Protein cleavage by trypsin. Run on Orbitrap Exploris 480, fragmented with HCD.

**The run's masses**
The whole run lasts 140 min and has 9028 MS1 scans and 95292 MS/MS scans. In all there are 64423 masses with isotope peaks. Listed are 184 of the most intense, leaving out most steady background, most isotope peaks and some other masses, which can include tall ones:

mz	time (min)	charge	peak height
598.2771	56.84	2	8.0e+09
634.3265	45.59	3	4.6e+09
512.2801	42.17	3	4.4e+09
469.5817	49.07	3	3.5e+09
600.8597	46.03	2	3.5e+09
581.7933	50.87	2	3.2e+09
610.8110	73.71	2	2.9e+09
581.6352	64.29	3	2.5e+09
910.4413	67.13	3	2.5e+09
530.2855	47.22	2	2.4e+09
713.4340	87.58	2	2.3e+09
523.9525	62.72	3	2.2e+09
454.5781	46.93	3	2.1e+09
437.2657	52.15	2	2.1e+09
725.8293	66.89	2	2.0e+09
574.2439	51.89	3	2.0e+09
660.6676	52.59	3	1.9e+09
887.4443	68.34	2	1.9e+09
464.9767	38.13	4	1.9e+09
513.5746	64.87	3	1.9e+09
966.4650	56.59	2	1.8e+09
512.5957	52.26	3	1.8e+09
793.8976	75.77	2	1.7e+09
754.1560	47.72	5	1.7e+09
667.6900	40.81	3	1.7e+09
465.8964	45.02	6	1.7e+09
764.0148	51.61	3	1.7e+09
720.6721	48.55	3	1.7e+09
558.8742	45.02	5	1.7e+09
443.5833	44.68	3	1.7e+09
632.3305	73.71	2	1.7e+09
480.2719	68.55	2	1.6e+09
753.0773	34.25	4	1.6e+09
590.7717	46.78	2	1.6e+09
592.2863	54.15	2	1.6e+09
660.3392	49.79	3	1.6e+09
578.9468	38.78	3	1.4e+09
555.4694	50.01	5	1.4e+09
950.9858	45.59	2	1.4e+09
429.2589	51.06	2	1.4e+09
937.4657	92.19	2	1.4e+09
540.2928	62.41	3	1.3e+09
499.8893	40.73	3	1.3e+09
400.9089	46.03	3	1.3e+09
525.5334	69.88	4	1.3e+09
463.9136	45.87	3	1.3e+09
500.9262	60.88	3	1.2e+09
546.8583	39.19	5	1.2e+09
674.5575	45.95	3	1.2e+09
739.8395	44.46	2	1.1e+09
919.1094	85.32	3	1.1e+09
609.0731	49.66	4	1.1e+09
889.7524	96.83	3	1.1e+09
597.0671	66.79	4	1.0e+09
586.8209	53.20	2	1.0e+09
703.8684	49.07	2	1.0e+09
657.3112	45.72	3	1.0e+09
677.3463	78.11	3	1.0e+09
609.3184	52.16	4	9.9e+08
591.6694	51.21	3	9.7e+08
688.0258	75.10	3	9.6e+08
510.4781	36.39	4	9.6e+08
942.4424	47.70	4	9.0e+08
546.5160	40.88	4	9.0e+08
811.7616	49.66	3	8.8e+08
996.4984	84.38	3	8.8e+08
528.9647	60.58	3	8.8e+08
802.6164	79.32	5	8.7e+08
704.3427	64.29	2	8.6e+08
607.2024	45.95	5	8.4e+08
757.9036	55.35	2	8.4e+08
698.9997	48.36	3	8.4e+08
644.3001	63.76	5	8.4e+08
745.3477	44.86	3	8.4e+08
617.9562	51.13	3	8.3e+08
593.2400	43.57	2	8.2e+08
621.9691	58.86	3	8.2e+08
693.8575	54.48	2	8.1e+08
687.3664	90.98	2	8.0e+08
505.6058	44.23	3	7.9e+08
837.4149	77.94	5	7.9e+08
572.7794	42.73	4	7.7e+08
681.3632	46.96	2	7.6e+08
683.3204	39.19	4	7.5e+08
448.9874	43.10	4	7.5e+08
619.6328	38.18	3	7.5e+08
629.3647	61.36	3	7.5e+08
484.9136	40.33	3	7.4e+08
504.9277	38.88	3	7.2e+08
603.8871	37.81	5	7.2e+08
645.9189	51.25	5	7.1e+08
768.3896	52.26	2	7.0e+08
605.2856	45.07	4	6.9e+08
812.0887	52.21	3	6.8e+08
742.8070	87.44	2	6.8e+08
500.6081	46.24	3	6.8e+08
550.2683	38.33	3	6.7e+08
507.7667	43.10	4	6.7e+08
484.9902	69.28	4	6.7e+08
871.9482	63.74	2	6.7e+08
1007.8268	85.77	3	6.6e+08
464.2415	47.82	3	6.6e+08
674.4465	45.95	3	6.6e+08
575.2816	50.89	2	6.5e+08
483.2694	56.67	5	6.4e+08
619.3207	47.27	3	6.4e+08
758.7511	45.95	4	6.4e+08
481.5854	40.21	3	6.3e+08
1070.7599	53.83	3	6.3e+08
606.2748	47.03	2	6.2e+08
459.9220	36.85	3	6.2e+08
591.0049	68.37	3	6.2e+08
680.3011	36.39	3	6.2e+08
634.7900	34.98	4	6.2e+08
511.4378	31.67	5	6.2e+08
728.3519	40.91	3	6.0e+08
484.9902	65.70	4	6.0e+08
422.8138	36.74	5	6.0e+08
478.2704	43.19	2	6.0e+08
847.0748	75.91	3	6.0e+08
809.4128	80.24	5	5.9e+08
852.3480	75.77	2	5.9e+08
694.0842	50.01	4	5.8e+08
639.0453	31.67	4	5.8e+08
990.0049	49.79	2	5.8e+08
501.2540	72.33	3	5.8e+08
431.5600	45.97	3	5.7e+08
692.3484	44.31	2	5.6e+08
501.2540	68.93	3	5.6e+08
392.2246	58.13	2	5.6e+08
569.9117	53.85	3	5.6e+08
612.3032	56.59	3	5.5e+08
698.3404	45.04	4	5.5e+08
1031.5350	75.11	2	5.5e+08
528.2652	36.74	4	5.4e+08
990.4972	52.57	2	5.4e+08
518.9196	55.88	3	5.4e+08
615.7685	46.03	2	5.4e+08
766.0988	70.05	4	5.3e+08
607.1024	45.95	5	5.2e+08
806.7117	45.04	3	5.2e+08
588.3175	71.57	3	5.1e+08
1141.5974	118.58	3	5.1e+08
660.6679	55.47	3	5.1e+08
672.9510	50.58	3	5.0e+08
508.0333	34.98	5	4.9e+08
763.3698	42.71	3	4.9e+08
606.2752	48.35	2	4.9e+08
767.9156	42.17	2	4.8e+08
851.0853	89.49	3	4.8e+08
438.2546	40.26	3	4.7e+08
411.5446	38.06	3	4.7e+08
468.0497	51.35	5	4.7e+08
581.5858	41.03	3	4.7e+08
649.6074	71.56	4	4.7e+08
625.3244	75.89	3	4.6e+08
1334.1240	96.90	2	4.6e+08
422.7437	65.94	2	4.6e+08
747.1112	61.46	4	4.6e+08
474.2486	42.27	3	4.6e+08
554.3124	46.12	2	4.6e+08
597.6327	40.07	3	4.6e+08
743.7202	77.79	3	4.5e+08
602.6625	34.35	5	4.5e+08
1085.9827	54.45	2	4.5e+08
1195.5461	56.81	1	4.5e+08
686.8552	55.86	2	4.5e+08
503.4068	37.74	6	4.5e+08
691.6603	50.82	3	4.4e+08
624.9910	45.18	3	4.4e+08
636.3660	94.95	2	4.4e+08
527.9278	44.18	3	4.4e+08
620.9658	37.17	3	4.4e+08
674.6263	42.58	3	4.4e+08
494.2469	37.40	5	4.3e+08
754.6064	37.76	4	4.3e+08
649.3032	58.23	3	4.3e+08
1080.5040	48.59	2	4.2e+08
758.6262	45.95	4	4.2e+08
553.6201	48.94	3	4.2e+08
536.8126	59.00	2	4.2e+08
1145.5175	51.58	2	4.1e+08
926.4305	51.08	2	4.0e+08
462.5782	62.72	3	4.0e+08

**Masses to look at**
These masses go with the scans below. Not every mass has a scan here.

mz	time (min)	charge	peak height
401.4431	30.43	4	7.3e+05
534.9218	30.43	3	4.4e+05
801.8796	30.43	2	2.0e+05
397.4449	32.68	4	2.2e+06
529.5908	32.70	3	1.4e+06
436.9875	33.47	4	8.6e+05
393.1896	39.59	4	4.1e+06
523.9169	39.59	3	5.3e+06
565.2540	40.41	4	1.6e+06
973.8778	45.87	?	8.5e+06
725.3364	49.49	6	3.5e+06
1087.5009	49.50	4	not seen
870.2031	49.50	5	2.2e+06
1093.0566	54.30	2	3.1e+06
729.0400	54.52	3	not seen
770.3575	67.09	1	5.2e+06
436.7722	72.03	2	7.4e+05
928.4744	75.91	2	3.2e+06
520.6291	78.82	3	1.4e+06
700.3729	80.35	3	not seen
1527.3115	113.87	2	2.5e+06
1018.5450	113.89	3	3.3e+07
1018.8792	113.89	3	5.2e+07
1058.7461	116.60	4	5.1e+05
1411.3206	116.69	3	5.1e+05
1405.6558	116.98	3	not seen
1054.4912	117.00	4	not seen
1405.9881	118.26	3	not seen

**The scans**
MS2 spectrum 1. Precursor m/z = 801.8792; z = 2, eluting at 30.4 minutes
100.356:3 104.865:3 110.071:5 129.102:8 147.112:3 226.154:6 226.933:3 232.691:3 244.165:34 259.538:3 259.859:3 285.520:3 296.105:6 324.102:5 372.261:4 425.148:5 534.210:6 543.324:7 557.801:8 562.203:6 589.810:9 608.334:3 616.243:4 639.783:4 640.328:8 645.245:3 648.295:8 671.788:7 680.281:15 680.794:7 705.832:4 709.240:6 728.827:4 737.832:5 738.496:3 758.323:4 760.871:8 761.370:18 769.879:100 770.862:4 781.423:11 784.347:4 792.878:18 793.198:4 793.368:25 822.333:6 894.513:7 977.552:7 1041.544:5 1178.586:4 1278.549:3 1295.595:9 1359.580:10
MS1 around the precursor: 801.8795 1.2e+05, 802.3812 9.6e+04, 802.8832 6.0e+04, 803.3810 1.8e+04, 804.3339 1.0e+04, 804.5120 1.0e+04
Labelled peaks:
- 769.879: parent-CH4SO²⁺
- 244.165: y2
- 793.368: parent-NH3²⁺
- 792.878: parent-H2O²⁺
- 781.423: y7
- 1359.580: b11
- 1295.595: b11-CH4SO
- 589.810: y10²⁺
- 640.328: y11²⁺
- 129.102: y1-H2O
- 894.513: y8
- 543.324: y5
- 671.788: b11-NH3²⁺
- 977.552: y9-CH4SO
- 709.240: b5
- 822.333: b6
- 226.154: y2-H2O
- 562.203: b4
- 296.105: a2
- 534.210: a4
- 110.071: imm(H)
- 425.148: b3
- 1041.544: y9
- 324.102: b2
- 372.261: y3
- 728.827: b12²⁺
- 758.323: b6-CH4SO
- 616.243: b10²⁺
- 645.245: b5-CH4SO
- 608.334: y11-CH4SO²⁺
- 147.112: y1
Proposed sequence: C[Carbamidomethyl]YTHM[Oxidation]ITHGNKPK (99%)

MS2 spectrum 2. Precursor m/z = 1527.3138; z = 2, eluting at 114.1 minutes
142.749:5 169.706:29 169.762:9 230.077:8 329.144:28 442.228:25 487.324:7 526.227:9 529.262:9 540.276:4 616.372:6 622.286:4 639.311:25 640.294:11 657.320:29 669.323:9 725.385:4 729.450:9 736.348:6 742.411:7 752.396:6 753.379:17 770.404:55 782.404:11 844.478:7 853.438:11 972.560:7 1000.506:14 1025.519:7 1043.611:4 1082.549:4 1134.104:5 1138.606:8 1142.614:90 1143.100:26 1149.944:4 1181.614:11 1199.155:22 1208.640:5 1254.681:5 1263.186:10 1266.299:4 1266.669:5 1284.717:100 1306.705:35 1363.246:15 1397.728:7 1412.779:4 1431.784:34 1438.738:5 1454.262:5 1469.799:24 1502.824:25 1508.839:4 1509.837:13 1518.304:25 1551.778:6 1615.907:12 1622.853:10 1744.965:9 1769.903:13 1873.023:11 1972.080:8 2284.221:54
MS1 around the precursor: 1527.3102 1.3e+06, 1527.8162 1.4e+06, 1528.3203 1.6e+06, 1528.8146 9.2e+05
Labelled peaks:
- 1284.717: y12
- 1142.614: y21²⁺
- 770.404: b7
- 2284.221: y21
- 1306.705: y24²⁺
- 1431.784: y13
- 657.320: b6
- 329.144: b3
- 639.311: b6-H2O
- 442.228: b4
- 1518.304: parent-H2O²⁺
- 1502.824: y14
- 1469.799: y27²⁺
- 1199.155: y22²⁺
- 753.379: b7-NH3
- 1363.246: y25²⁺
- 1769.903: b16
- 1615.907: y15
- 640.294: b6-NH3
- 1181.614: b11
- 1873.023: y17
- 1263.186: y23²⁺
- 1622.853: b15
- 1744.965: y16
- 729.450: y6
- 529.262: b5
- 669.323: int PSQVQE
- 230.077: b2
- 1972.080: y18
- 742.411: a7
- 844.478: y7
- 487.324: y4
- 1397.728: b26²⁺
- 752.396: b7-H2O
- 616.372: y5
- 1454.262: b27²⁺
- 1254.681: y23-NH3²⁺
- 1134.104: y21-NH3²⁺
- 540.276: int PSQVQ
- 1043.611: y9
- 1082.549: b10
- 1412.779: y26²⁺
Proposed sequence: DNVISQIPSQVQELAFPGSAKDIENLIK (99%)

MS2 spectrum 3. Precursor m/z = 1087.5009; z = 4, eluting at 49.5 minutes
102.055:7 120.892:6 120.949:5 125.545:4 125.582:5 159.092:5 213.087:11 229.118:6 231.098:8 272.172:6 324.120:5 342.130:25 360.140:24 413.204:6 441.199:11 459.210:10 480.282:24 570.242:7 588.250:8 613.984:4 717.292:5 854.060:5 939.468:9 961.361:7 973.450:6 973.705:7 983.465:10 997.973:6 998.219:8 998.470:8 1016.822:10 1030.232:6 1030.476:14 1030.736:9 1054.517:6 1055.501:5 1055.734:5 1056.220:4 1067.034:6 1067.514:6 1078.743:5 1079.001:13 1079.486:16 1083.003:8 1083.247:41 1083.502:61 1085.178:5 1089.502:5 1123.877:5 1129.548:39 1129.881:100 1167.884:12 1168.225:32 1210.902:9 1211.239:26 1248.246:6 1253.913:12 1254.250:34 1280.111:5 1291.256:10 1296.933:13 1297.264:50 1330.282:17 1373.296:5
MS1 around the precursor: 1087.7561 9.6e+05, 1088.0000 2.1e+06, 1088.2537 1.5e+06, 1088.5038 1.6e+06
Labelled peaks:
- 1129.881: y27³⁺ isotope
- 1083.502: parent-NH3⁴⁺ isotope
- 1297.264: y31³⁺ isotope
- 1083.247: parent-NH3⁴⁺
- 1129.548: y27³⁺
- 1254.250: y30³⁺ isotope
- 1168.225: y28³⁺ isotope
- 1211.239: y29³⁺ isotope
- 342.130: b3-H2O
- 360.140: b3
- 480.282: y7²⁺
- 1296.933: y31³⁺
- 1167.884: y28³⁺
- 1253.913: y30³⁺
- 213.087: b2-H2O
- 441.199: b4-H2O
- 459.210: b4
- 983.465: y23³⁺
- 1210.902: y29³⁺
- 939.468: y15²⁺
- 231.098: b2
- 1083.003: parent-H2O⁴⁺
- 588.250: b5
- 961.361: b8
- 570.242: b5-H2O
- 102.055: a1
- 1067.514: y17²⁺
- 717.292: b6
- 1280.111: y20²⁺
Proposed sequence: ETEVEEEDPELVTC[Carbamidomethyl]KHQC[Carbamidomethyl]QQPQQYTEGDKRVC[Carbamidomethyl]LQR (90%)

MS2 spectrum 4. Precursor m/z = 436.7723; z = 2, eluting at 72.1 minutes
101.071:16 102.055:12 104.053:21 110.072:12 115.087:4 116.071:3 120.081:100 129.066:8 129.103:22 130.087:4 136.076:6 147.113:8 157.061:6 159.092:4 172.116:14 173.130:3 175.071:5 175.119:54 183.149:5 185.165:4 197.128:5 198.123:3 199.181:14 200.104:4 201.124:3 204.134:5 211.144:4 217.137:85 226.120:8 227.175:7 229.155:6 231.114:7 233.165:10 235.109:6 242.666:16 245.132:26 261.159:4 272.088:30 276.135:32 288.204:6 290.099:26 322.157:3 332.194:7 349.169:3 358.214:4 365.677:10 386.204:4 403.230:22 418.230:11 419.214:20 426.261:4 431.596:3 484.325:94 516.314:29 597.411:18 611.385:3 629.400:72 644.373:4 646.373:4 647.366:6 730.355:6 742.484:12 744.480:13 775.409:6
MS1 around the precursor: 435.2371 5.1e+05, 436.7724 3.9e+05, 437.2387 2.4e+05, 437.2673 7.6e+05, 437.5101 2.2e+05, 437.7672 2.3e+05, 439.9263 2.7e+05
Labelled peaks:
- 120.081: imm(F)
- 484.325: y4
- 175.119: y1
- 276.135: b3
- 597.411: y5
- 242.666: y4²⁺
- 101.071: a2
- 744.480: y6
- 129.066: b2
- 358.214: int FLP
Proposed sequence: GAFLPIVR (90%)

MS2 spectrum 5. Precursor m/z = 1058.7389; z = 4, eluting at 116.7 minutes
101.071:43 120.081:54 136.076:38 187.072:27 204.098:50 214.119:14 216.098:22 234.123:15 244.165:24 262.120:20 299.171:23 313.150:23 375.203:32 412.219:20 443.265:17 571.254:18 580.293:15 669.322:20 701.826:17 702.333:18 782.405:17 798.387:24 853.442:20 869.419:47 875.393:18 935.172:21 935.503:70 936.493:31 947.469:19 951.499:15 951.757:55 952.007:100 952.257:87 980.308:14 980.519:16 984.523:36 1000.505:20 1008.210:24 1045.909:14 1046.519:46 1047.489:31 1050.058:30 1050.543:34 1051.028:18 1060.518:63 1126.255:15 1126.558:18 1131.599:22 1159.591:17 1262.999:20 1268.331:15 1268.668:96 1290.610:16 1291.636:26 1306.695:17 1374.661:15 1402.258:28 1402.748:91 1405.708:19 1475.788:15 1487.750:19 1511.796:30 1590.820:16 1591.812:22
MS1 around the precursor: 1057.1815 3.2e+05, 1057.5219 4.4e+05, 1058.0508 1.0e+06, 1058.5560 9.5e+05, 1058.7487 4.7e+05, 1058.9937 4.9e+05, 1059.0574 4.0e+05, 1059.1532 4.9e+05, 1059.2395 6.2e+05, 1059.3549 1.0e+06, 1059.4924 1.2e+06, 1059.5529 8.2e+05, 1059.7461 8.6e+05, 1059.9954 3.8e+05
Labelled peaks:
- 120.081: imm(F)
- 204.098: y2
- 869.419: b8
- 101.071: imm(Q)
- 136.076: imm(Y)
- 187.072: y2-NH3
- 798.387: b7
- 299.171: b3
- 875.393: y9
Proposed sequence: VAQPC[Carbamidomethyl]EIAPC[Carbamidomethyl]YLFLATC[Carbamidomethyl]QDSSYFTGQVLHPN[Deamidated]GGM[Oxidation]VVNA (60%)

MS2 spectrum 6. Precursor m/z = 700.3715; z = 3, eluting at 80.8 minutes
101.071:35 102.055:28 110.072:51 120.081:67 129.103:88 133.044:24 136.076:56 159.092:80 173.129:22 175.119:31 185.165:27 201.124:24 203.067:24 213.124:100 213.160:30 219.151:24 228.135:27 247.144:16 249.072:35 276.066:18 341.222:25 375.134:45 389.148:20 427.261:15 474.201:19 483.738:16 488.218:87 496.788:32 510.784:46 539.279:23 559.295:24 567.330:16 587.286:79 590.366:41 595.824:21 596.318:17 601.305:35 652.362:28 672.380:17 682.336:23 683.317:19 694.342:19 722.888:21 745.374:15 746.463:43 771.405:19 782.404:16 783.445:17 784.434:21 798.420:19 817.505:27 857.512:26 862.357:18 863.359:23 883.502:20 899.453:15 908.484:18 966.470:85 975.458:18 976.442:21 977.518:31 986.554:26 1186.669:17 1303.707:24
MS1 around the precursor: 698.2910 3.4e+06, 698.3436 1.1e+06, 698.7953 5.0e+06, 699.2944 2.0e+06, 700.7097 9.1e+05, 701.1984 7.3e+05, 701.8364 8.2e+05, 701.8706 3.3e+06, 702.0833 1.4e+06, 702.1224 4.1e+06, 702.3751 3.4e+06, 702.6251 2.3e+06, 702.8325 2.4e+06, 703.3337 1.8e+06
Labelled peaks:
- 213.124: y2
- 159.092: imm(W)
- 110.072: imm(H)
- 101.071: imm(Q)
- 652.362: b12²⁺
- 102.055: imm(E)
- 1303.707: b12
- 539.279: b10²⁺
- 595.824: b11²⁺
- 771.405: b15-NH3²⁺
- 908.484: b17²⁺
Proposed sequence: RAVDAQHEAVILPSAWAAPP (55%)

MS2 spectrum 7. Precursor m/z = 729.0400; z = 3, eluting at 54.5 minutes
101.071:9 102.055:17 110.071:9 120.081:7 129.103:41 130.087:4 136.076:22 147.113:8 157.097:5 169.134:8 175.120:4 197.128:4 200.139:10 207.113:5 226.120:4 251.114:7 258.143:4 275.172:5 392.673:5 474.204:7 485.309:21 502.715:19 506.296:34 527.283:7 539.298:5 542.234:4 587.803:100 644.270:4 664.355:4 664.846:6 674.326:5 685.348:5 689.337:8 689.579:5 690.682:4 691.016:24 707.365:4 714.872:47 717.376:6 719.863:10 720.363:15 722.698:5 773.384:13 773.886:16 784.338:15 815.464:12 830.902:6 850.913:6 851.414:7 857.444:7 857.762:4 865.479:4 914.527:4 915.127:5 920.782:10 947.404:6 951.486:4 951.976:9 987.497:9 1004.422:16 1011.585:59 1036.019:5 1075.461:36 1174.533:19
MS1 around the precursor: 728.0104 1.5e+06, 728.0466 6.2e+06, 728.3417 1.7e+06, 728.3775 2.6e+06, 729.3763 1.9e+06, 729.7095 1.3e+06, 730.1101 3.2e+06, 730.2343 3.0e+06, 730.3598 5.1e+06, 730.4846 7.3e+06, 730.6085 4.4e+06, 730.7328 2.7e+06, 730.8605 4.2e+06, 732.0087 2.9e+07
Labelled peaks:
- 1011.585: y9
- 129.103: y1-H2O
- 1075.461: b9
- 506.296: y9²⁺
- 136.076: imm(Y)
- 485.309: y4
- 502.715: b8²⁺
- 1174.533: b10
- 1004.422: b8
- 784.338: b6
- 815.464: y7
- 101.071: imm(Q)
- 110.071: imm(H)
- 169.134: int VP-CO
- 147.113: y1
- 527.283: int PVSKD
- 474.204: b7²⁺
- 251.114: b2
- 851.414: b15²⁺ isotope
- 947.404: b7
- 850.913: b15²⁺
- 392.673: b6²⁺
- 275.172: y2
- 258.143: y2-NH3
- 914.527: y8
- 197.128: int VP
- 542.234: b4
- 130.087: y1-NH3
Proposed sequence: [Acetyl]-AHYQNQYGAVPVSKDPIQK (99%)

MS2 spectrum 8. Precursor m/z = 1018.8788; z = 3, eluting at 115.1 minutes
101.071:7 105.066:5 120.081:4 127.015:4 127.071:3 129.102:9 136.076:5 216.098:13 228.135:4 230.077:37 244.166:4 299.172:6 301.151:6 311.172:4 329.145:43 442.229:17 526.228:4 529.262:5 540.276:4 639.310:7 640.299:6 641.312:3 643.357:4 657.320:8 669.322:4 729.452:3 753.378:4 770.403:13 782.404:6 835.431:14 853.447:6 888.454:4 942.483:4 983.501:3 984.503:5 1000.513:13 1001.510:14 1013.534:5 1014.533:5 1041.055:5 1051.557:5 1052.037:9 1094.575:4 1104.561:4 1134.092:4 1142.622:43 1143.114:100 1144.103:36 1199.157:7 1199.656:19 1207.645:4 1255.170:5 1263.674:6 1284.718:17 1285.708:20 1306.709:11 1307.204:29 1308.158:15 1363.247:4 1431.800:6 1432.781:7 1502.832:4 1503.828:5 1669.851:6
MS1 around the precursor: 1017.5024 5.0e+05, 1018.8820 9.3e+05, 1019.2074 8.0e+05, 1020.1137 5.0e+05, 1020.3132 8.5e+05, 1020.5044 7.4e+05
Labelled peaks:
- 1143.114: y21²⁺ isotope
- 329.145: b3
- 1142.622: y21²⁺
- 230.077: b2
- 1307.204: y24²⁺ isotope
- 1199.656: y22²⁺ isotope
- 1284.718: y12
- 442.229: b4
- 216.098: int GSA
- 770.403: b7
- 1306.709: y24²⁺
- 129.102: y1-H2O
- 657.320: b6
- 639.310: b6-H2O
- 1199.157: y22²⁺
- 101.071: imm(Q)
- 301.151: a3
- 640.299: b6-NH3
- 1431.800: y13
- 1503.828: y14 isotope
- 529.262: b5
- 669.322: int PSQVQE
- 753.378: b7-NH3
- 120.081: imm(F)
- 1363.247: y25²⁺
- 244.166: y4²⁺
- 1134.092: y21-NH3²⁺
- 1502.832: y14
- 540.276: int PSQVQ
- 729.452: y6
Proposed sequence: DNVISQIPSQVQELAFPGSAKDIENLIK as its M+1 isotope (45%); alternatively DNVISQIPSQVQ[Deamidated]ELAFPGSAKDIENLIK (10%); alternatively DNVISQIPSQ[Deamidated]VQELAFPGSAKDIENLIK (10%); alternatively DNVISQIPSQVQELAFPGSAKDIEN[Deamidated]LIK (5%)

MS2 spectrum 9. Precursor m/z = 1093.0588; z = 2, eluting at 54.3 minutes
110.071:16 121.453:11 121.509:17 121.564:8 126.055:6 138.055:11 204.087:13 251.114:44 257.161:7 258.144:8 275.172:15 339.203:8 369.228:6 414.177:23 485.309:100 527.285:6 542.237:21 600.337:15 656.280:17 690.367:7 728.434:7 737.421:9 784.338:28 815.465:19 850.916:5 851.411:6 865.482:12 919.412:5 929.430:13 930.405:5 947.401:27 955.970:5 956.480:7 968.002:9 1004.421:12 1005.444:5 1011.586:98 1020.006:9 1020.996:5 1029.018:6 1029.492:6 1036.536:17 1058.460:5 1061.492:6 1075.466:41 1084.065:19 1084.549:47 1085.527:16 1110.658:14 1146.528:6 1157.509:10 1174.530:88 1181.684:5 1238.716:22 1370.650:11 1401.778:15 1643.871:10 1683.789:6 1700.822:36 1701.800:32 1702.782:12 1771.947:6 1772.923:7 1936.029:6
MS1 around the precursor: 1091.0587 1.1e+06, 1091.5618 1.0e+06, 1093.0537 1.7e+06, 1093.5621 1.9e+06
The same neutral mass as scan 7, at another charge and at about the same time. Shared peaks include scan 7's b8, b9, b10, b15²⁺, y2, y4, y7 and y9.
Labelled peaks:
- 485.309: y4
- 1011.586: y9
- 1174.530: b10
- 1084.549: parent-NH3²⁺
- 251.114: b2
- 1075.466: b9
- 1700.822: b15
- 784.338: b6
- 947.401: b7
- 414.177: b3
- 1238.716: y12
- 542.237: b4
- 815.465: y7
- 1084.065: parent-H2O²⁺
- 1036.536: y18²⁺
- 656.280: b5
- 110.071: imm(H)
- 1401.778: y13
- 600.337: y5
- 275.172: y2
- 1110.658: y10
- 1004.421: b8
- 1370.650: b12
- 1157.509: b10-NH3
- 1643.871: y15
- 1020.006: b18²⁺
- 968.002: y17²⁺
- 339.203: int PIQ
- 258.144: y2-NH3
- 257.161: y2-H2O
- 728.434: y6
- 851.411: b15²⁺ isotope
- 1146.528: a10
- 527.285: int PVSKD
- 1771.947: y16
- 1683.789: b15-NH3
- 919.412: a7
- 955.970: b17²⁺
- 850.916: b15²⁺
- 1181.684: y11
Proposed sequence: [Acetyl]-AHYQNQYGAVPVSKDPIQK (99%)

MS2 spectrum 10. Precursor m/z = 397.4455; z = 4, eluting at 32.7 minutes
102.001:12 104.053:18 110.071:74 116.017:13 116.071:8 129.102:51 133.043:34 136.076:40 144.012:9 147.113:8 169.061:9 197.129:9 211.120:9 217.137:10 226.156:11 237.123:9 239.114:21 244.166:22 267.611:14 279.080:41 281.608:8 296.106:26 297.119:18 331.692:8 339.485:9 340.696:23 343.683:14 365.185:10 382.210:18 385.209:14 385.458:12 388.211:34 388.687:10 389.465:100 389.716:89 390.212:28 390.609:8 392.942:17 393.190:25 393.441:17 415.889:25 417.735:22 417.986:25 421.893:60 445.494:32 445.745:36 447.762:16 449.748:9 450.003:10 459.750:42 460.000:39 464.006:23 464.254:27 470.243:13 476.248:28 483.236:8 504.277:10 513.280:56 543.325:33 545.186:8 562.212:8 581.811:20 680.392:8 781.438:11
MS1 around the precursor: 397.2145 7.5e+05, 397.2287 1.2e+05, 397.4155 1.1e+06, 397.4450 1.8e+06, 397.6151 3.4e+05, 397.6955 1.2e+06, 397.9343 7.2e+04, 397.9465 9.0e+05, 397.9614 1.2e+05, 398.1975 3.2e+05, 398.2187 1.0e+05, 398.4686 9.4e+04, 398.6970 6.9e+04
Compared with scan 1, this peptide measures about 15.99 Da lighter. Recurring here: scan 1's b4, y1, y2, y5 and y7. Shifted by that mass, divided by the ion's charge: that scan's y10²⁺ to 581.811.
Labelled peaks:
- 110.071: imm(H)
- 421.893: y11³⁺
- 513.280: y9²⁺
- 129.102: y1-H2O
- 136.076: imm(Y)
- 388.211: y10³⁺
- 133.043: a1
- 543.325: y5
- 476.248: y12³⁺
- 296.106: a2
- 393.190: parent-NH3⁴⁺
- 340.696: y6²⁺
- 244.166: y2
- 239.114: int TH
- 581.811: y10²⁺
- 104.053: imm(M)
- 393.441: parent-NH3⁴⁺ isotope
- 392.942: parent-H2O⁴⁺
- 447.762: y8²⁺
- 226.156: y2-H2O
- 781.438: y7
- 504.277: y9-H2O²⁺
- 211.120: int TH-CO
- 281.608: b4²⁺
- 147.113: y1
- 562.212: b4
- 483.236: int THMI
Proposed sequence: C[Carbamidomethyl]YTHMITHGNKPK (99%)

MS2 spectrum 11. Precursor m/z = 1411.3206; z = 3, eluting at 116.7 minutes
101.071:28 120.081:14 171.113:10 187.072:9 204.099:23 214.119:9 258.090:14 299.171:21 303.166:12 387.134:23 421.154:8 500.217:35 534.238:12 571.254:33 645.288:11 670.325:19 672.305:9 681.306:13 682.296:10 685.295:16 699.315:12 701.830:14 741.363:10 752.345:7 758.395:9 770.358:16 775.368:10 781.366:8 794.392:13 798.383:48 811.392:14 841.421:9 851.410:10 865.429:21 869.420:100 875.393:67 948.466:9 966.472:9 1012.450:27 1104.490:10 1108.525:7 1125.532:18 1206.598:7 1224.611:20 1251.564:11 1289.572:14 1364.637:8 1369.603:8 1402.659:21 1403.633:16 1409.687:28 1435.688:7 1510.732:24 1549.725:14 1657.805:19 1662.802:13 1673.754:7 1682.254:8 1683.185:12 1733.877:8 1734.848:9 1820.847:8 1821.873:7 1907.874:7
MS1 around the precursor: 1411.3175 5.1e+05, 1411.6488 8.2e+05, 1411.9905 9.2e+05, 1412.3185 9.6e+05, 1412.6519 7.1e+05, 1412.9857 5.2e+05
Labelled peaks:
- 869.420: b8
- 875.393: y9
- 798.383: b7
- 500.217: int PC[Carbamidomethyl]EI
- 571.254: int PC[Carbamidomethyl]EIA
- 1409.687: y14
- 101.071: imm(Q)
- 1012.450: y10
- 1510.732: y15
- 387.134: int PC[Carbamidomethyl]E
- 204.099: y2
- 1402.659: b12
- 299.171: b3
- 1224.611: y12
- 1657.805: y16
- 1125.532: y11
- 685.295: b6
- 1289.572: b11
- 120.081: imm(F)
- 258.090: int PC[Carbamidomethyl]
- 811.392: y9-CH4SO
- 1549.725: b13
- 1662.802: b14
- 681.306: int PC[Carbamidomethyl]YLF
- 794.392: int PC[Carbamidomethyl]YLFL
- 534.238: int PC[Carbamidomethyl]YL
- 303.166: y3
- 171.113: b2
- 851.410: b8-H2O
- 966.472: b9
- 187.072: y2-NH3
- 841.421: a8
- 948.466: b9-H2O
- 214.119: int VN
- 1682.254: y30²⁺
- 421.154: int PC[Carbamidomethyl]Y
- 1820.847: y17
- 781.366: b7-NH3
- 1108.525: y11-NH3
- 1673.754: y30-NH3²⁺
- 1907.874: y18
Proposed sequence: VAQPC[Carbamidomethyl]EIAPC[Carbamidomethyl]YLFLATC[Carbamidomethyl]QDSSYFTGQVLHPN[Deamidated]GGM[Oxidation]VVNA (85%); alternatively VAQPC[Carbamidomethyl]EIAPC[Carbamidomethyl]YLFLATC[Carbamidomethyl]QDSSYFTGQVLHP[Oxidation]N[Deamidated]GGMVVNA (10%)
Too few site-determining ions to place the modification firmly.

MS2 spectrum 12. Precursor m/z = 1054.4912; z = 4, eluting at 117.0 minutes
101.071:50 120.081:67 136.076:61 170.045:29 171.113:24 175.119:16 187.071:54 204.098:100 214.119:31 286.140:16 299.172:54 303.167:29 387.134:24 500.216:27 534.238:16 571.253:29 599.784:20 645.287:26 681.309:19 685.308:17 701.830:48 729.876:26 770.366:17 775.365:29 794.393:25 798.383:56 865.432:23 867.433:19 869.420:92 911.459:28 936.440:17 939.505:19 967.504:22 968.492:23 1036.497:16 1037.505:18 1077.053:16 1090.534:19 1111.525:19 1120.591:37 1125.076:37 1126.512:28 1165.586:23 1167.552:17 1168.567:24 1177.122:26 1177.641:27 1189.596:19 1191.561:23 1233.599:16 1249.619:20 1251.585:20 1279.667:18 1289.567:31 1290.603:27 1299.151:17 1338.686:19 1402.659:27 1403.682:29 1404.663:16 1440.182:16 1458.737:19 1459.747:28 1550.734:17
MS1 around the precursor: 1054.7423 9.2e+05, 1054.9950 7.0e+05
Relative to scan 11, this peptide measures about 17.00 Da lighter. Recurring here: that scan's b2, b3, b7, b8, b11, b12, y2 and y3.
Labelled peaks:
- 204.098: y2
- 869.420: b8
- 120.081: imm(F)
- 136.076: imm(Y)
- 798.383: b7
- 187.071: y2-NH3
- 299.172: b3
- 101.071: imm(Q)
- 1289.567: b11
- 303.167: y3
- 571.253: int PC[Carbamidomethyl]EIA
- 1126.512: b10
- 1402.659: b12
- 500.216: int PC[Carbamidomethyl]EI
- 794.393: int PC[Carbamidomethyl]YLFL
- 171.113: b2
- 387.134: int PC[Carbamidomethyl]E
- 681.309: int PC[Carbamidomethyl]YLF
- 534.238: int PC[Carbamidomethyl]YL
- 286.140: y3-NH3
Proposed sequence: VAQPC[Carbamidomethyl]EIAPC[Carbamidomethyl]YLFLATC[Carbamidomethyl]QDSSYFTGQVLHPNGGMVVNA (90%)

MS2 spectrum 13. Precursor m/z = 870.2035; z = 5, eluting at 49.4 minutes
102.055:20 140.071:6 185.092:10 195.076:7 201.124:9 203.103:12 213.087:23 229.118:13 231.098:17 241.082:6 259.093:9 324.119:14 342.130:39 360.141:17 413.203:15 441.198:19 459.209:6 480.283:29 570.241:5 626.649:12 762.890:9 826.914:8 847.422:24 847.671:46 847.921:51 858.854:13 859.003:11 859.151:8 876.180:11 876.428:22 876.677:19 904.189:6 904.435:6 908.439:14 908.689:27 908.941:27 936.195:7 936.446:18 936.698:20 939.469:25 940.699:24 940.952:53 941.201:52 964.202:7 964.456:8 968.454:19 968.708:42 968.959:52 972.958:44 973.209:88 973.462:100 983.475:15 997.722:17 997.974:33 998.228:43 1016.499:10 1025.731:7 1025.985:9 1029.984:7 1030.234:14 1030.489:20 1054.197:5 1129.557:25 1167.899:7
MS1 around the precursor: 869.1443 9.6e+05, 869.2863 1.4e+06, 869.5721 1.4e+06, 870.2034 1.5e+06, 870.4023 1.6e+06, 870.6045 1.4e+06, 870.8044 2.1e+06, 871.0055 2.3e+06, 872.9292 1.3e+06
Same neutral mass as scan 3, in a different charge state and at about the same time. The peaks in common include scan 3's b2, b3, b4, y7²⁺, y15²⁺, y23³⁺, y27³⁺ and y28³⁺.
Labelled peaks:
- 342.130: b3-H2O
- 480.283: y7²⁺
- 939.469: y15²⁺
- 1129.557: y27³⁺
- 213.087: b2-H2O
- 102.055: a1
- 441.198: b4-H2O
- 360.141: b3
- 231.098: b2
- 983.475: y23³⁺
- 203.103: a2
- 626.649: y15³⁺
- 1016.499: y24³⁺
- 762.890: y12²⁺
- 826.914: y13²⁺
- 1167.899: y28³⁺
- 459.209: b4
- 570.241: b5-H2O
Proposed sequence: ETEVEEEDPELVTC[Carbamidomethyl]KHQC[Carbamidomethyl]QQPQQYTEGDKRVC[Carbamidomethyl]LQR (90%)

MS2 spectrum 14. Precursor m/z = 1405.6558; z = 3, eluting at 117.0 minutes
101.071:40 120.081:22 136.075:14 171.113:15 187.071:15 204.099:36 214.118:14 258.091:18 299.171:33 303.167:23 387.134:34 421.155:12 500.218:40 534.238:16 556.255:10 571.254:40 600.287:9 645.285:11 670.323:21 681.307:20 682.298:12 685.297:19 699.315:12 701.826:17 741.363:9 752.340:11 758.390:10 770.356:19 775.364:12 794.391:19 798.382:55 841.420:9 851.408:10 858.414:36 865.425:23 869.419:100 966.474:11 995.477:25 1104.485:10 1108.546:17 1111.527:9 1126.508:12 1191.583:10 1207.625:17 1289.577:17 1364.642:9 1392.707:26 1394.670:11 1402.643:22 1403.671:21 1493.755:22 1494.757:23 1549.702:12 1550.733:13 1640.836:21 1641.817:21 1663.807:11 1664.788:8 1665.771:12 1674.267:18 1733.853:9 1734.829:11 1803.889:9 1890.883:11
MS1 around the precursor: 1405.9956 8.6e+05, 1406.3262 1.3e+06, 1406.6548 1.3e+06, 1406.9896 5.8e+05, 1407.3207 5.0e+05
The same neutral mass as scan 12, in a different charge state and at about the same time. Recurring here: that scan's b3, b7, b8, b10, b11, b12, y2 and y3.
Labelled peaks:
- 869.419: b8
- 798.382: b7
- 500.218: int PC[Carbamidomethyl]EI
- 571.254: int PC[Carbamidomethyl]EIA
- 101.071: imm(Q)
- 858.414: y9
- 204.099: y2
- 387.134: int PC[Carbamidomethyl]E
- 299.171: b3
- 1392.707: y14
- 995.477: y10
- 1494.757: y15 isotope
- 303.167: y3
- 1493.755: y15
- 120.081: imm(F)
- 1402.643: b12
- 1640.836: y16
- 681.307: int PC[Carbamidomethyl]YLF
- 794.391: int PC[Carbamidomethyl]YLFL
- 685.297: b6
- 258.091: int PC[Carbamidomethyl]
- 1289.577: b11
- 1207.625: y12
- 534.238: int PC[Carbamidomethyl]YL
- 187.071: y2-NH3
- 171.113: b2
- 214.118: int VN
- 136.075: imm(Y)
- 421.155: int PC[Carbamidomethyl]Y
- 1126.508: b10
- 966.474: b9
- 851.408: b8-H2O
- 556.255: b5
- 841.420: a8
- 1733.853: b15
- 1803.889: y17
Proposed sequence: VAQPC[Carbamidomethyl]EIAPC[Carbamidomethyl]YLFLATC[Carbamidomethyl]QDSSYFTGQVLHPNGGMVVNA (99%)

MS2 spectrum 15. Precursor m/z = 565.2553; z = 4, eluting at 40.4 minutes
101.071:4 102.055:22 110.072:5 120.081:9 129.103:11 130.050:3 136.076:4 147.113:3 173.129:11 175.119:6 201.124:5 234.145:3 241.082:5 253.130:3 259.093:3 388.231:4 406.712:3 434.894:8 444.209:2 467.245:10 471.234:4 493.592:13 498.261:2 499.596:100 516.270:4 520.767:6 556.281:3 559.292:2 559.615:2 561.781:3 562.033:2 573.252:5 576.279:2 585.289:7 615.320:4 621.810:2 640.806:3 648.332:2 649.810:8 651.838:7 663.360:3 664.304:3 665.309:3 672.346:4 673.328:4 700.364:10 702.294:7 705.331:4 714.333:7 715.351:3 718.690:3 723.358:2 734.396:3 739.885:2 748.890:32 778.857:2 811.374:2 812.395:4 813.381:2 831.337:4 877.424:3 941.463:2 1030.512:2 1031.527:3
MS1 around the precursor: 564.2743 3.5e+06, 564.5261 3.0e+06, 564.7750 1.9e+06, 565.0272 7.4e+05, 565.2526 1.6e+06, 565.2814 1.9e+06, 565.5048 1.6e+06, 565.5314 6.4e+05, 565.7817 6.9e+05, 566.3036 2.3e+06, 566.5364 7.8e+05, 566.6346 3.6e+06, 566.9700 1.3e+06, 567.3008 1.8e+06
Labelled peaks:
- 102.055: imm(E)
- 649.810: y10²⁺
- 702.294: b6
- 585.289: y9²⁺
- 714.333: y11²⁺
- 175.119: y1
- 520.767: y8²⁺
- 110.072: imm(H)
- 573.252: b5
- 831.337: b7
- 471.234: y7²⁺
- 705.331: y11-H2O²⁺
- 406.712: y6²⁺
- 640.806: y10-H2O²⁺
- 576.279: y9-H2O²⁺
- 444.209: b4
- 778.857: y12²⁺
- 941.463: y7
- 498.261: y3
Proposed sequence: KGEEEEEEEEVEGEKWHR (99%)

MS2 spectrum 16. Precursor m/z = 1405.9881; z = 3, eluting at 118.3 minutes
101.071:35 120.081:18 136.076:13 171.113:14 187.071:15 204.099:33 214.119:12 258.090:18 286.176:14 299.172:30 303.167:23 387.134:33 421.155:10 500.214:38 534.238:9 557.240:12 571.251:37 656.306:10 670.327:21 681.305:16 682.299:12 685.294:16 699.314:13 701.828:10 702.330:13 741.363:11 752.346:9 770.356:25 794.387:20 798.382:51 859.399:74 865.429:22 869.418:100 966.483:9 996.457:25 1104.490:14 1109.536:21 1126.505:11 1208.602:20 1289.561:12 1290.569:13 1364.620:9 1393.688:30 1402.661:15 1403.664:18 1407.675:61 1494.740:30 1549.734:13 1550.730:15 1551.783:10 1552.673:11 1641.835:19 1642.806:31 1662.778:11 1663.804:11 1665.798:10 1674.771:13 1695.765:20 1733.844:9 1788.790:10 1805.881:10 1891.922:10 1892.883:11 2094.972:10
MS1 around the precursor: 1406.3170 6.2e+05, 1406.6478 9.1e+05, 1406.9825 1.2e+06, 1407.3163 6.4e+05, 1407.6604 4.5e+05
Relative to scan 14, this peptide measures about 1.00 Da heavier. Shared peaks include scan 14's b8, b9, b10, b11, b12, b15, y2 and y3. Moved by the same mass: that scan's y9 to 859.399, y10 to 996.457, y12 to 1208.602, y14 to 1393.688, y15 to 1494.740.
Labelled peaks:
- 869.418: b8
- 859.399: y9
- 798.382: b7
- 500.214: int PC[Carbamidomethyl]EI
- 571.251: int PC[Carbamidomethyl]EIA
- 101.071: imm(Q)
- 204.099: y2
- 387.134: int PC[Carbamidomethyl]E
- 1393.688: y14
- 299.172: b3
- 1494.740: y15
- 996.457: y10
- 303.167: y3
- 1109.536: y11
- 1208.602: y12
- 794.387: int PC[Carbamidomethyl]YLFL
- 1641.835: y16
- 120.081: imm(F)
- 258.090: int PC[Carbamidomethyl]
- 1403.664: b12 isotope
- 681.305: int PC[Carbamidomethyl]YLF
- 685.294: b6
- 1402.661: b12
- 187.071: y2-NH3
- 1550.730: b13 isotope
- 171.113: b2
- 286.176: int LAT
- 1549.734: b13
- 1290.569: b11 isotope
- 136.076: imm(Y)
- 1289.561: b11
- 557.240: int PN[Deamidated]GGMV
- 214.119: int VN
- 1126.505: b10
- 1662.778: b14
- 1891.922: y18
- 421.155: int PC[Carbamidomethyl]Y
- 966.483: b9
- 1733.844: b15
- 534.238: int PC[Carbamidomethyl]YL
Proposed sequence: VAQPC[Carbamidomethyl]EIAPC[Carbamidomethyl]YLFLATC[Carbamidomethyl]QDSSYFTGQVLHPN[Deamidated]GGMVVNA (90%)

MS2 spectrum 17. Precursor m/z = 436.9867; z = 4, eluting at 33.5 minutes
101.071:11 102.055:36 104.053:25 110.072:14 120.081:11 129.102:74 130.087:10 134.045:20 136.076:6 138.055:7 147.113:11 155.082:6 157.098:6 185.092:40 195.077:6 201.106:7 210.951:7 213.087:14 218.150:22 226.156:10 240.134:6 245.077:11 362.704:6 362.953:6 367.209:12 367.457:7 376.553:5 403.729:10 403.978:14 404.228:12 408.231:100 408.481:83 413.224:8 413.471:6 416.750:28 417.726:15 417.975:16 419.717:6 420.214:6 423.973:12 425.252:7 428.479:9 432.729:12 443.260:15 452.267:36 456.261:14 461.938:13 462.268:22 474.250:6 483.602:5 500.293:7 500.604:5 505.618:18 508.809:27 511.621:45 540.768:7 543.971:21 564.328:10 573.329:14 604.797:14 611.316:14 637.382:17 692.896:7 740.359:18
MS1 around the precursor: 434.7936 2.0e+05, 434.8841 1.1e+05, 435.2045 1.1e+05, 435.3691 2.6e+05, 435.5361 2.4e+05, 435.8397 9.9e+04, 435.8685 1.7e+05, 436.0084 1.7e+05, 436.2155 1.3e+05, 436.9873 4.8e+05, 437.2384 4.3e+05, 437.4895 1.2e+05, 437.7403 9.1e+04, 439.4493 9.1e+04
Labelled peaks:
- 408.231: y7-NH3²⁺
- 129.102: y1-H2O
- 511.621: y13³⁺
- 185.092: a2
- 452.267: y8²⁺
- 102.055: imm(E)
- 416.750: y7²⁺
- 508.809: y9²⁺
- 104.053: imm(M)
- 218.150: y2
- 543.971: y14³⁺
- 637.382: y11²⁺
- 443.260: y8-H2O²⁺
- 213.087: b2
- 573.329: y10²⁺
- 432.729: parent-NH3⁴⁺
- 147.113: y1
- 101.071: imm(Q)
- 130.087: y1-NH3
- 564.328: y10-H2O²⁺
- 500.293: y9-NH3²⁺
- 425.252: y11³⁺
- 692.896: y12-NH3²⁺
- 195.077: b2-H2O
Proposed sequence: DPMQKELATQKKEAK (99%)

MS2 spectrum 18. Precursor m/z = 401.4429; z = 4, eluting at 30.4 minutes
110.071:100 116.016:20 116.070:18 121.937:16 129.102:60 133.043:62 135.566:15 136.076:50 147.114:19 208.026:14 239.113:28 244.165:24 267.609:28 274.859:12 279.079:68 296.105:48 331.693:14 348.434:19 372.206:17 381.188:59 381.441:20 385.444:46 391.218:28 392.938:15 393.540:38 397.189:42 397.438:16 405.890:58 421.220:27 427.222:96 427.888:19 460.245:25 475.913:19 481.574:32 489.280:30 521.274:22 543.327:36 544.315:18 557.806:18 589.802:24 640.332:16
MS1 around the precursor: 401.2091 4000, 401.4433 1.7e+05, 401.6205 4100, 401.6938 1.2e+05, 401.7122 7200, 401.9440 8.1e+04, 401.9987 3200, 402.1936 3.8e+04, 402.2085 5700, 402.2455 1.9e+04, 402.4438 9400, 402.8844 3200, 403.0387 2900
The same neutral mass as scan 1, in a different charge state and at about the same time. The peaks in common include that scan's y1, y2, y5, y10²⁺ and y11²⁺.
Labelled peaks:
- 110.071: imm(H)
- 427.222: y11³⁺
- 133.043: a1
- 129.102: y1-H2O
- 136.076: imm(Y)
- 296.105: a2
- 385.444: parent-CH4SO⁴⁺
- 397.189: parent-NH3⁴⁺
- 393.540: y10³⁺
- 543.327: y5
- 481.574: y12³⁺
- 489.280: y9-CH4SO²⁺
- 239.113: int TH
- 391.218: y7²⁺
- 589.802: y10²⁺
- 244.165: y2
- 521.274: y9²⁺
- 147.114: y1
- 557.806: y10-CH4SO²⁺
- 397.438: parent-NH3⁴⁺ isotope
- 640.332: y11²⁺
Proposed sequence: C[Carbamidomethyl]YTHM[Oxidation]ITHGNKPK (99%)

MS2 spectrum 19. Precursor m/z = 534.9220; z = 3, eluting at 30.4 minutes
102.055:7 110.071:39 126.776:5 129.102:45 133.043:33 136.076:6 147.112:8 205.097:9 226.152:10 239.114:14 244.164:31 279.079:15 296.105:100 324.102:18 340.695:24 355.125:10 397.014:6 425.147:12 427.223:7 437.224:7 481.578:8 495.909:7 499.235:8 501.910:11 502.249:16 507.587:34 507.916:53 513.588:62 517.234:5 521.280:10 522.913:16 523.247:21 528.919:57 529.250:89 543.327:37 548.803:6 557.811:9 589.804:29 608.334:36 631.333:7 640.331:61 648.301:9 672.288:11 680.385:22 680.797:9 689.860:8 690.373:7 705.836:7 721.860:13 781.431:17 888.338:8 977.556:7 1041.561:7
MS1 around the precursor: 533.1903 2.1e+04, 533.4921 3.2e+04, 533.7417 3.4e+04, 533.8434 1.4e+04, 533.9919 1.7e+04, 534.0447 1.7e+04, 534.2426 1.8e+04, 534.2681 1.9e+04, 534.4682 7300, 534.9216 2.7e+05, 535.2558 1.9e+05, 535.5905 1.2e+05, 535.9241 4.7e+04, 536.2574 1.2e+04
Same neutral mass as scan 1, at another charge and at about the same time. Recurring here: that scan's b3, y1, y2, y5, y7, y9, y10²⁺ and y11²⁺.
Labelled peaks:
- 296.105: a2
- 529.250: parent-NH3³⁺
- 513.588: parent-CH4SO³⁺
- 640.331: y11²⁺
- 528.919: parent-H2O³⁺
- 129.102: y1-H2O
- 110.071: imm(H)
- 543.327: y5
- 608.334: y11-CH4SO²⁺
- 133.043: a1
- 244.164: y2
- 589.804: y10²⁺
- 340.695: y6²⁺
- 680.385: y6
- 324.102: b2
- 781.431: y7
- 239.114: int TH
- 721.860: y12²⁺
- 425.147: b3
- 355.125: b5²⁺
- 226.152: y2-H2O
- 521.280: y9²⁺
- 557.811: y10-CH4SO²⁺
- 689.860: y12-CH4SO²⁺
- 481.578: y12³⁺
- 147.112: y1
- 499.235: int THM[Oxidation]I
- 1041.561: y9
- 437.224: int HGNK
- 631.333: y11-H2O²⁺
- 427.223: y11³⁺
- 977.556: y9-CH4SO
- 136.076: imm(Y)
Proposed sequence: C[Carbamidomethyl]YTHM[Oxidation]ITHGNKPK (99%)

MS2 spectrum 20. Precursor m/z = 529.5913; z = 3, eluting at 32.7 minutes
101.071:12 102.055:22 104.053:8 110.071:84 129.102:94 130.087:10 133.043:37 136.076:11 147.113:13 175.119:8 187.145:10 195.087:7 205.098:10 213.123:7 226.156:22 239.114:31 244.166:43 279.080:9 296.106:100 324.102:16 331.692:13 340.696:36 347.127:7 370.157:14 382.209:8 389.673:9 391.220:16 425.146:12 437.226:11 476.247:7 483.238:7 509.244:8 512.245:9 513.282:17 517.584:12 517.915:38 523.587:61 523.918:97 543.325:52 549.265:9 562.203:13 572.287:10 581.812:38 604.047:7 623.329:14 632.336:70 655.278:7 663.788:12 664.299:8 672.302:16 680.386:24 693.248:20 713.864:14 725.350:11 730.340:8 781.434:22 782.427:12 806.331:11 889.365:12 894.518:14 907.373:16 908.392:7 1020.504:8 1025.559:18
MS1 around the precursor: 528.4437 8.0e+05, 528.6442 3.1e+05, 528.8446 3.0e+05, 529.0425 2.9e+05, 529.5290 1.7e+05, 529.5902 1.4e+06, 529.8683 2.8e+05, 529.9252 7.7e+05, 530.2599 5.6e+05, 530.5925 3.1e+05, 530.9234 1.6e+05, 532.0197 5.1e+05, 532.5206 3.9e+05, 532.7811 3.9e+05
The same neutral mass as scan 10, in a different charge state and at about the same time. The peaks in common include that scan's y1, y2, y5, y6²⁺, y7, y9²⁺, y10²⁺ and y12³⁺.
Labelled peaks:
- 296.106: a2
- 523.918: parent-NH3³⁺
- 129.102: y1-H2O
- 110.071: imm(H)
- 632.336: y11²⁺
- 523.587: parent-H2O³⁺
- 543.325: y5
- 244.166: y2
- 581.812: y10²⁺
- 133.043: a1
- 340.696: y6²⁺
- 239.114: int TH
- 680.386: y6
- 781.434: y7
- 226.156: y2-H2O
- 693.248: b5
- 1025.559: y9
- 513.282: y9²⁺
- 324.102: b2
- 672.302: b11²⁺
- 907.373: b7
- 391.220: y7²⁺
- 713.864: y12²⁺
- 370.157: int THM
- 623.329: y11-H2O²⁺
- 894.518: y8
- 147.113: y1
- 562.203: b4
- 425.146: b3
- 663.788: b11-NH3²⁺
- 889.365: b7-H2O
- 437.226: int HGNK
- 806.331: b6
- 136.076: imm(Y)
- 130.087: y1-NH3
- 104.053: imm(M)
- 382.209: y7-H2O²⁺
- 476.247: y12³⁺
- 347.127: b5²⁺
- 195.087: int HG
- 483.238: int THMI
Proposed sequence: C[Carbamidomethyl]YTHMITHGNKPK (99%)

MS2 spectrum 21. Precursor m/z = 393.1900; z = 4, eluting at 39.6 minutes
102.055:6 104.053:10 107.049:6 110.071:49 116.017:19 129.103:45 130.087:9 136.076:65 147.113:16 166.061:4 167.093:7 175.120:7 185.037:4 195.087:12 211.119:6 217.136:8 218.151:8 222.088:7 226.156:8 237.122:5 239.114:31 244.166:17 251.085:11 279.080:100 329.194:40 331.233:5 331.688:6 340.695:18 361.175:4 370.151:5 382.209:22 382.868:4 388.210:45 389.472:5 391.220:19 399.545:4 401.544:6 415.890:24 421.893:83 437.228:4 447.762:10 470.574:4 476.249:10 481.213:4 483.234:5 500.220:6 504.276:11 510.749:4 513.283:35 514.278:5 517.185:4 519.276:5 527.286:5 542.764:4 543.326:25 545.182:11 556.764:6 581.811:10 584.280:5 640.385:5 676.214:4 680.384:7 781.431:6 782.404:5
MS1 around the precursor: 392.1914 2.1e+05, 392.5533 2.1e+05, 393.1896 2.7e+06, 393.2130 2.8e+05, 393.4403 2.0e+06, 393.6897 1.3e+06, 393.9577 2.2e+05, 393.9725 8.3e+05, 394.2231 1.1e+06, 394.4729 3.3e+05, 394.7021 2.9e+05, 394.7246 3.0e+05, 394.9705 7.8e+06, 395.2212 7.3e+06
Compared with scan 20, this peptide measures about 17.02 Da lighter. Shared peaks include that scan's y5, y6, y6²⁺, y7, y7²⁺, y9²⁺, y10²⁺ and y12³⁺. Shifted by that mass: that scan's b4 to 545.182.
Labelled peaks:
- 279.080: a2
- 421.893: y11³⁺
- 136.076: imm(Y)
- 110.071: imm(H)
- 129.103: y1-H2O
- 388.210: y10³⁺
- 513.283: y9²⁺
- 239.114: int TH
- 543.326: y5
- 116.017: a1
- 391.220: y7²⁺
- 340.695: y6²⁺
- 244.166: y2
- 147.113: y1
- 195.087: int HG
- 545.182: b4
- 504.276: y9-H2O²⁺
- 581.811: y10²⁺
- 447.762: y8²⁺
- 476.249: y12³⁺
- 104.053: imm(M)
- 130.087: y1-NH3
- 226.156: y2-H2O
- 167.093: int HG-CO
- 680.384: y6
- 781.431: y7
- 211.119: int TH-CO
- 517.185: a4
- 437.228: int HGNK
Proposed sequence: C[Pyro-carbamidomethyl]YTHMITHGNKPK (85%)

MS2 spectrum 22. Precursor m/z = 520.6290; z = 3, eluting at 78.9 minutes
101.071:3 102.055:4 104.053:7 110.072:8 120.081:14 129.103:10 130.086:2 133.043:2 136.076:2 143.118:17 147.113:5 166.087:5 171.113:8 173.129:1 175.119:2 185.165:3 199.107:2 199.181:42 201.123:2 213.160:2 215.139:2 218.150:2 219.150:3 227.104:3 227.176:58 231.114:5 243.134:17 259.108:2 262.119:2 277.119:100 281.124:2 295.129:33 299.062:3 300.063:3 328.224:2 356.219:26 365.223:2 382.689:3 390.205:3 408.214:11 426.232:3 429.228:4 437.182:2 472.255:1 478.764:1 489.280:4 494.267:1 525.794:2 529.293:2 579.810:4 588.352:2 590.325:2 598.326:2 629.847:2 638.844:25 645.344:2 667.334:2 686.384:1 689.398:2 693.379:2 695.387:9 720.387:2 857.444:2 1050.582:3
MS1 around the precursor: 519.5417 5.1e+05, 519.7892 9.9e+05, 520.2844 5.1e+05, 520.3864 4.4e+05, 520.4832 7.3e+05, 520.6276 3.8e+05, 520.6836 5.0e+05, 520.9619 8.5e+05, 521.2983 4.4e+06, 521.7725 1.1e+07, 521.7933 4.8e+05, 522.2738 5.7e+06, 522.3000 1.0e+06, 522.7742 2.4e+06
Labelled peaks:
- 638.844: y11²⁺
- 143.118: a2
- 120.081: imm(F)
- 129.103: y1-H2O
- 695.387: y12²⁺
- 171.113: b2
- 147.113: y1
- 102.055: imm(E)
- 426.232: y11³⁺
- 1050.582: y9
- 130.086: y1-NH3
- 598.326: b11²⁺
- 525.794: y9²⁺
- 689.398: y6-NH3
- 629.847: y11-H2O²⁺
- 590.325: y10²⁺
- 201.123: y2-NH3
- 218.150: y2
- 365.223: y3
- 494.267: y4
- 686.384: y12-H2O²⁺
Proposed sequence: GILPETDKLVEFAK (99%)

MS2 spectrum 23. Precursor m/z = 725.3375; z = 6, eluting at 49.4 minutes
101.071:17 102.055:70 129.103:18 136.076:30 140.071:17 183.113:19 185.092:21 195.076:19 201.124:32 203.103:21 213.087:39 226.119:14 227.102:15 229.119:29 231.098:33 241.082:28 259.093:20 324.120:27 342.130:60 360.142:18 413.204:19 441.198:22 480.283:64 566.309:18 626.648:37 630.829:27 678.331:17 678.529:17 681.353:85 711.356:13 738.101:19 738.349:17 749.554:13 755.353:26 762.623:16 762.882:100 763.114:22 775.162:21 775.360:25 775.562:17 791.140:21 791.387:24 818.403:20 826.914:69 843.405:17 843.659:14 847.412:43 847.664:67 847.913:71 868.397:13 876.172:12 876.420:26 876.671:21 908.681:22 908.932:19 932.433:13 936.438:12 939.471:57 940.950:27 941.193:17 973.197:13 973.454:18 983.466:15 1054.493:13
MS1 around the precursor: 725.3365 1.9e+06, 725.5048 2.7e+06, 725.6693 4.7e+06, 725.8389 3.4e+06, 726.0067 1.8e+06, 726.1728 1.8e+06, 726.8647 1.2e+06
Same neutral mass as scan 13, in a different charge state and at about the same time. Recurring here: scan 13's b2, b3, y7²⁺, y12²⁺, y13²⁺, y15²⁺, y15³⁺ and y23³⁺.
Labelled peaks:
- 762.882: y12²⁺
- 681.353: y11²⁺
- 102.055: a1
- 826.914: y13²⁺
- 480.283: y7²⁺
- 342.130: b3-H2O
- 939.471: y15²⁺
- 213.087: b2-H2O
- 626.648: y15³⁺
- 231.098: b2
- 201.124: int VT
- 136.076: imm(Y)
- 229.119: int EV
- 241.082: int EE-H2O
- 630.829: y10²⁺
- 441.198: b4-H2O
- 203.103: a2
- 259.093: int EE
- 818.403: y13-NH3²⁺
- 183.113: int VT-H2O
- 566.309: y9²⁺
- 360.142: b3
- 101.071: imm(Q)
- 227.102: int PE
- 983.466: y23³⁺
- 226.119: int QP
Proposed sequence: ETEVEEEDPELVTC[Carbamidomethyl]KHQC[Carbamidomethyl]QQPQQYTEGDKRVC[Carbamidomethyl]LQR (90%)

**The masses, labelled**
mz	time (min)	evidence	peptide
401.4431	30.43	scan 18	C[Carbamidomethyl]YTHM[Oxidation]ITHGNKPK
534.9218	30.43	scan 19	C[Carbamidomethyl]YTHM[Oxidation]ITHGNKPK
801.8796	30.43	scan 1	C[Carbamidomethyl]YTHM[Oxidation]ITHGNKPK
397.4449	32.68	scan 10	C[Carbamidomethyl]YTHMITHGNKPK
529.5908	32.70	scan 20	C[Carbamidomethyl]YTHMITHGNKPK
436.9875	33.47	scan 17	DPMQKELATQKKEAK
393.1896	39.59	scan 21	C[Pyro-carbamidomethyl]YTHMITHGNKPK
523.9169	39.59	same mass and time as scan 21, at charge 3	C[Pyro-carbamidomethyl]YTHMITHGNKPK
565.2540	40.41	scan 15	KGEEEEEEEEVEGEKWHR
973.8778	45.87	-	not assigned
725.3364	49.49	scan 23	ETEVEEEDPELVTC[Carbamidomethyl]KHQC[Carbamidomethyl]QQPQQYTEGDKRVC[Carbamidomethyl]LQR
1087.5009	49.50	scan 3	ETEVEEEDPELVTC[Carbamidomethyl]KHQC[Carbamidomethyl]QQPQQYTEGDKRVC[Carbamidomethyl]LQR
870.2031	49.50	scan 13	ETEVEEEDPELVTC[Carbamidomethyl]KHQC[Carbamidomethyl]QQPQQYTEGDKRVC[Carbamidomethyl]LQR
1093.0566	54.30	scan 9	[Acetyl]-AHYQNQYGAVPVSKDPIQK
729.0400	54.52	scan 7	[Acetyl]-AHYQNQYGAVPVSKDPIQK
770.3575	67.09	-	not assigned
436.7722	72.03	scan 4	GAFLPIVR
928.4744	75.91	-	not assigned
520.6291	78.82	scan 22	GILPETDKLVEFAK
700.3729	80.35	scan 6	RAVDAQHEAVILPSAWAAPP (uncertain)
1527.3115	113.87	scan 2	DNVISQIPSQVQELAFPGSAKDIENLIK
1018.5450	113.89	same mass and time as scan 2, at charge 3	DNVISQIPSQVQELAFPGSAKDIENLIK
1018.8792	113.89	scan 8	DNVISQIPSQVQELAFPGSAKDIENLIK as its M+1 isotope (only a guess)
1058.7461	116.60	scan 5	VAQPC[Carbamidomethyl]EIAPC[Carbamidomethyl]YLFLATC[Carbamidomethyl]QDSSYFTGQVLHPN[Deamidated]GGM[Oxidation]VVNA (uncertain)
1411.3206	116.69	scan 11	VAQPC[Carbamidomethyl]EIAPC[Carbamidomethyl]YLFLATC[Carbamidomethyl]QDSSYFTGQVLHPN[Deamidated]GGM[Oxidation]VVNA (site uncertain)
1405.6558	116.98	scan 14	VAQPC[Carbamidomethyl]EIAPC[Carbamidomethyl]YLFLATC[Carbamidomethyl]QDSSYFTGQVLHPNGGMVVNA
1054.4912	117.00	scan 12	VAQPC[Carbamidomethyl]EIAPC[Carbamidomethyl]YLFLATC[Carbamidomethyl]QDSSYFTGQVLHPNGGMVVNA
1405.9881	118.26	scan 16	VAQPC[Carbamidomethyl]EIAPC[Carbamidomethyl]YLFLATC[Carbamidomethyl]QDSSYFTGQVLHPN[Deamidated]GGMVVNA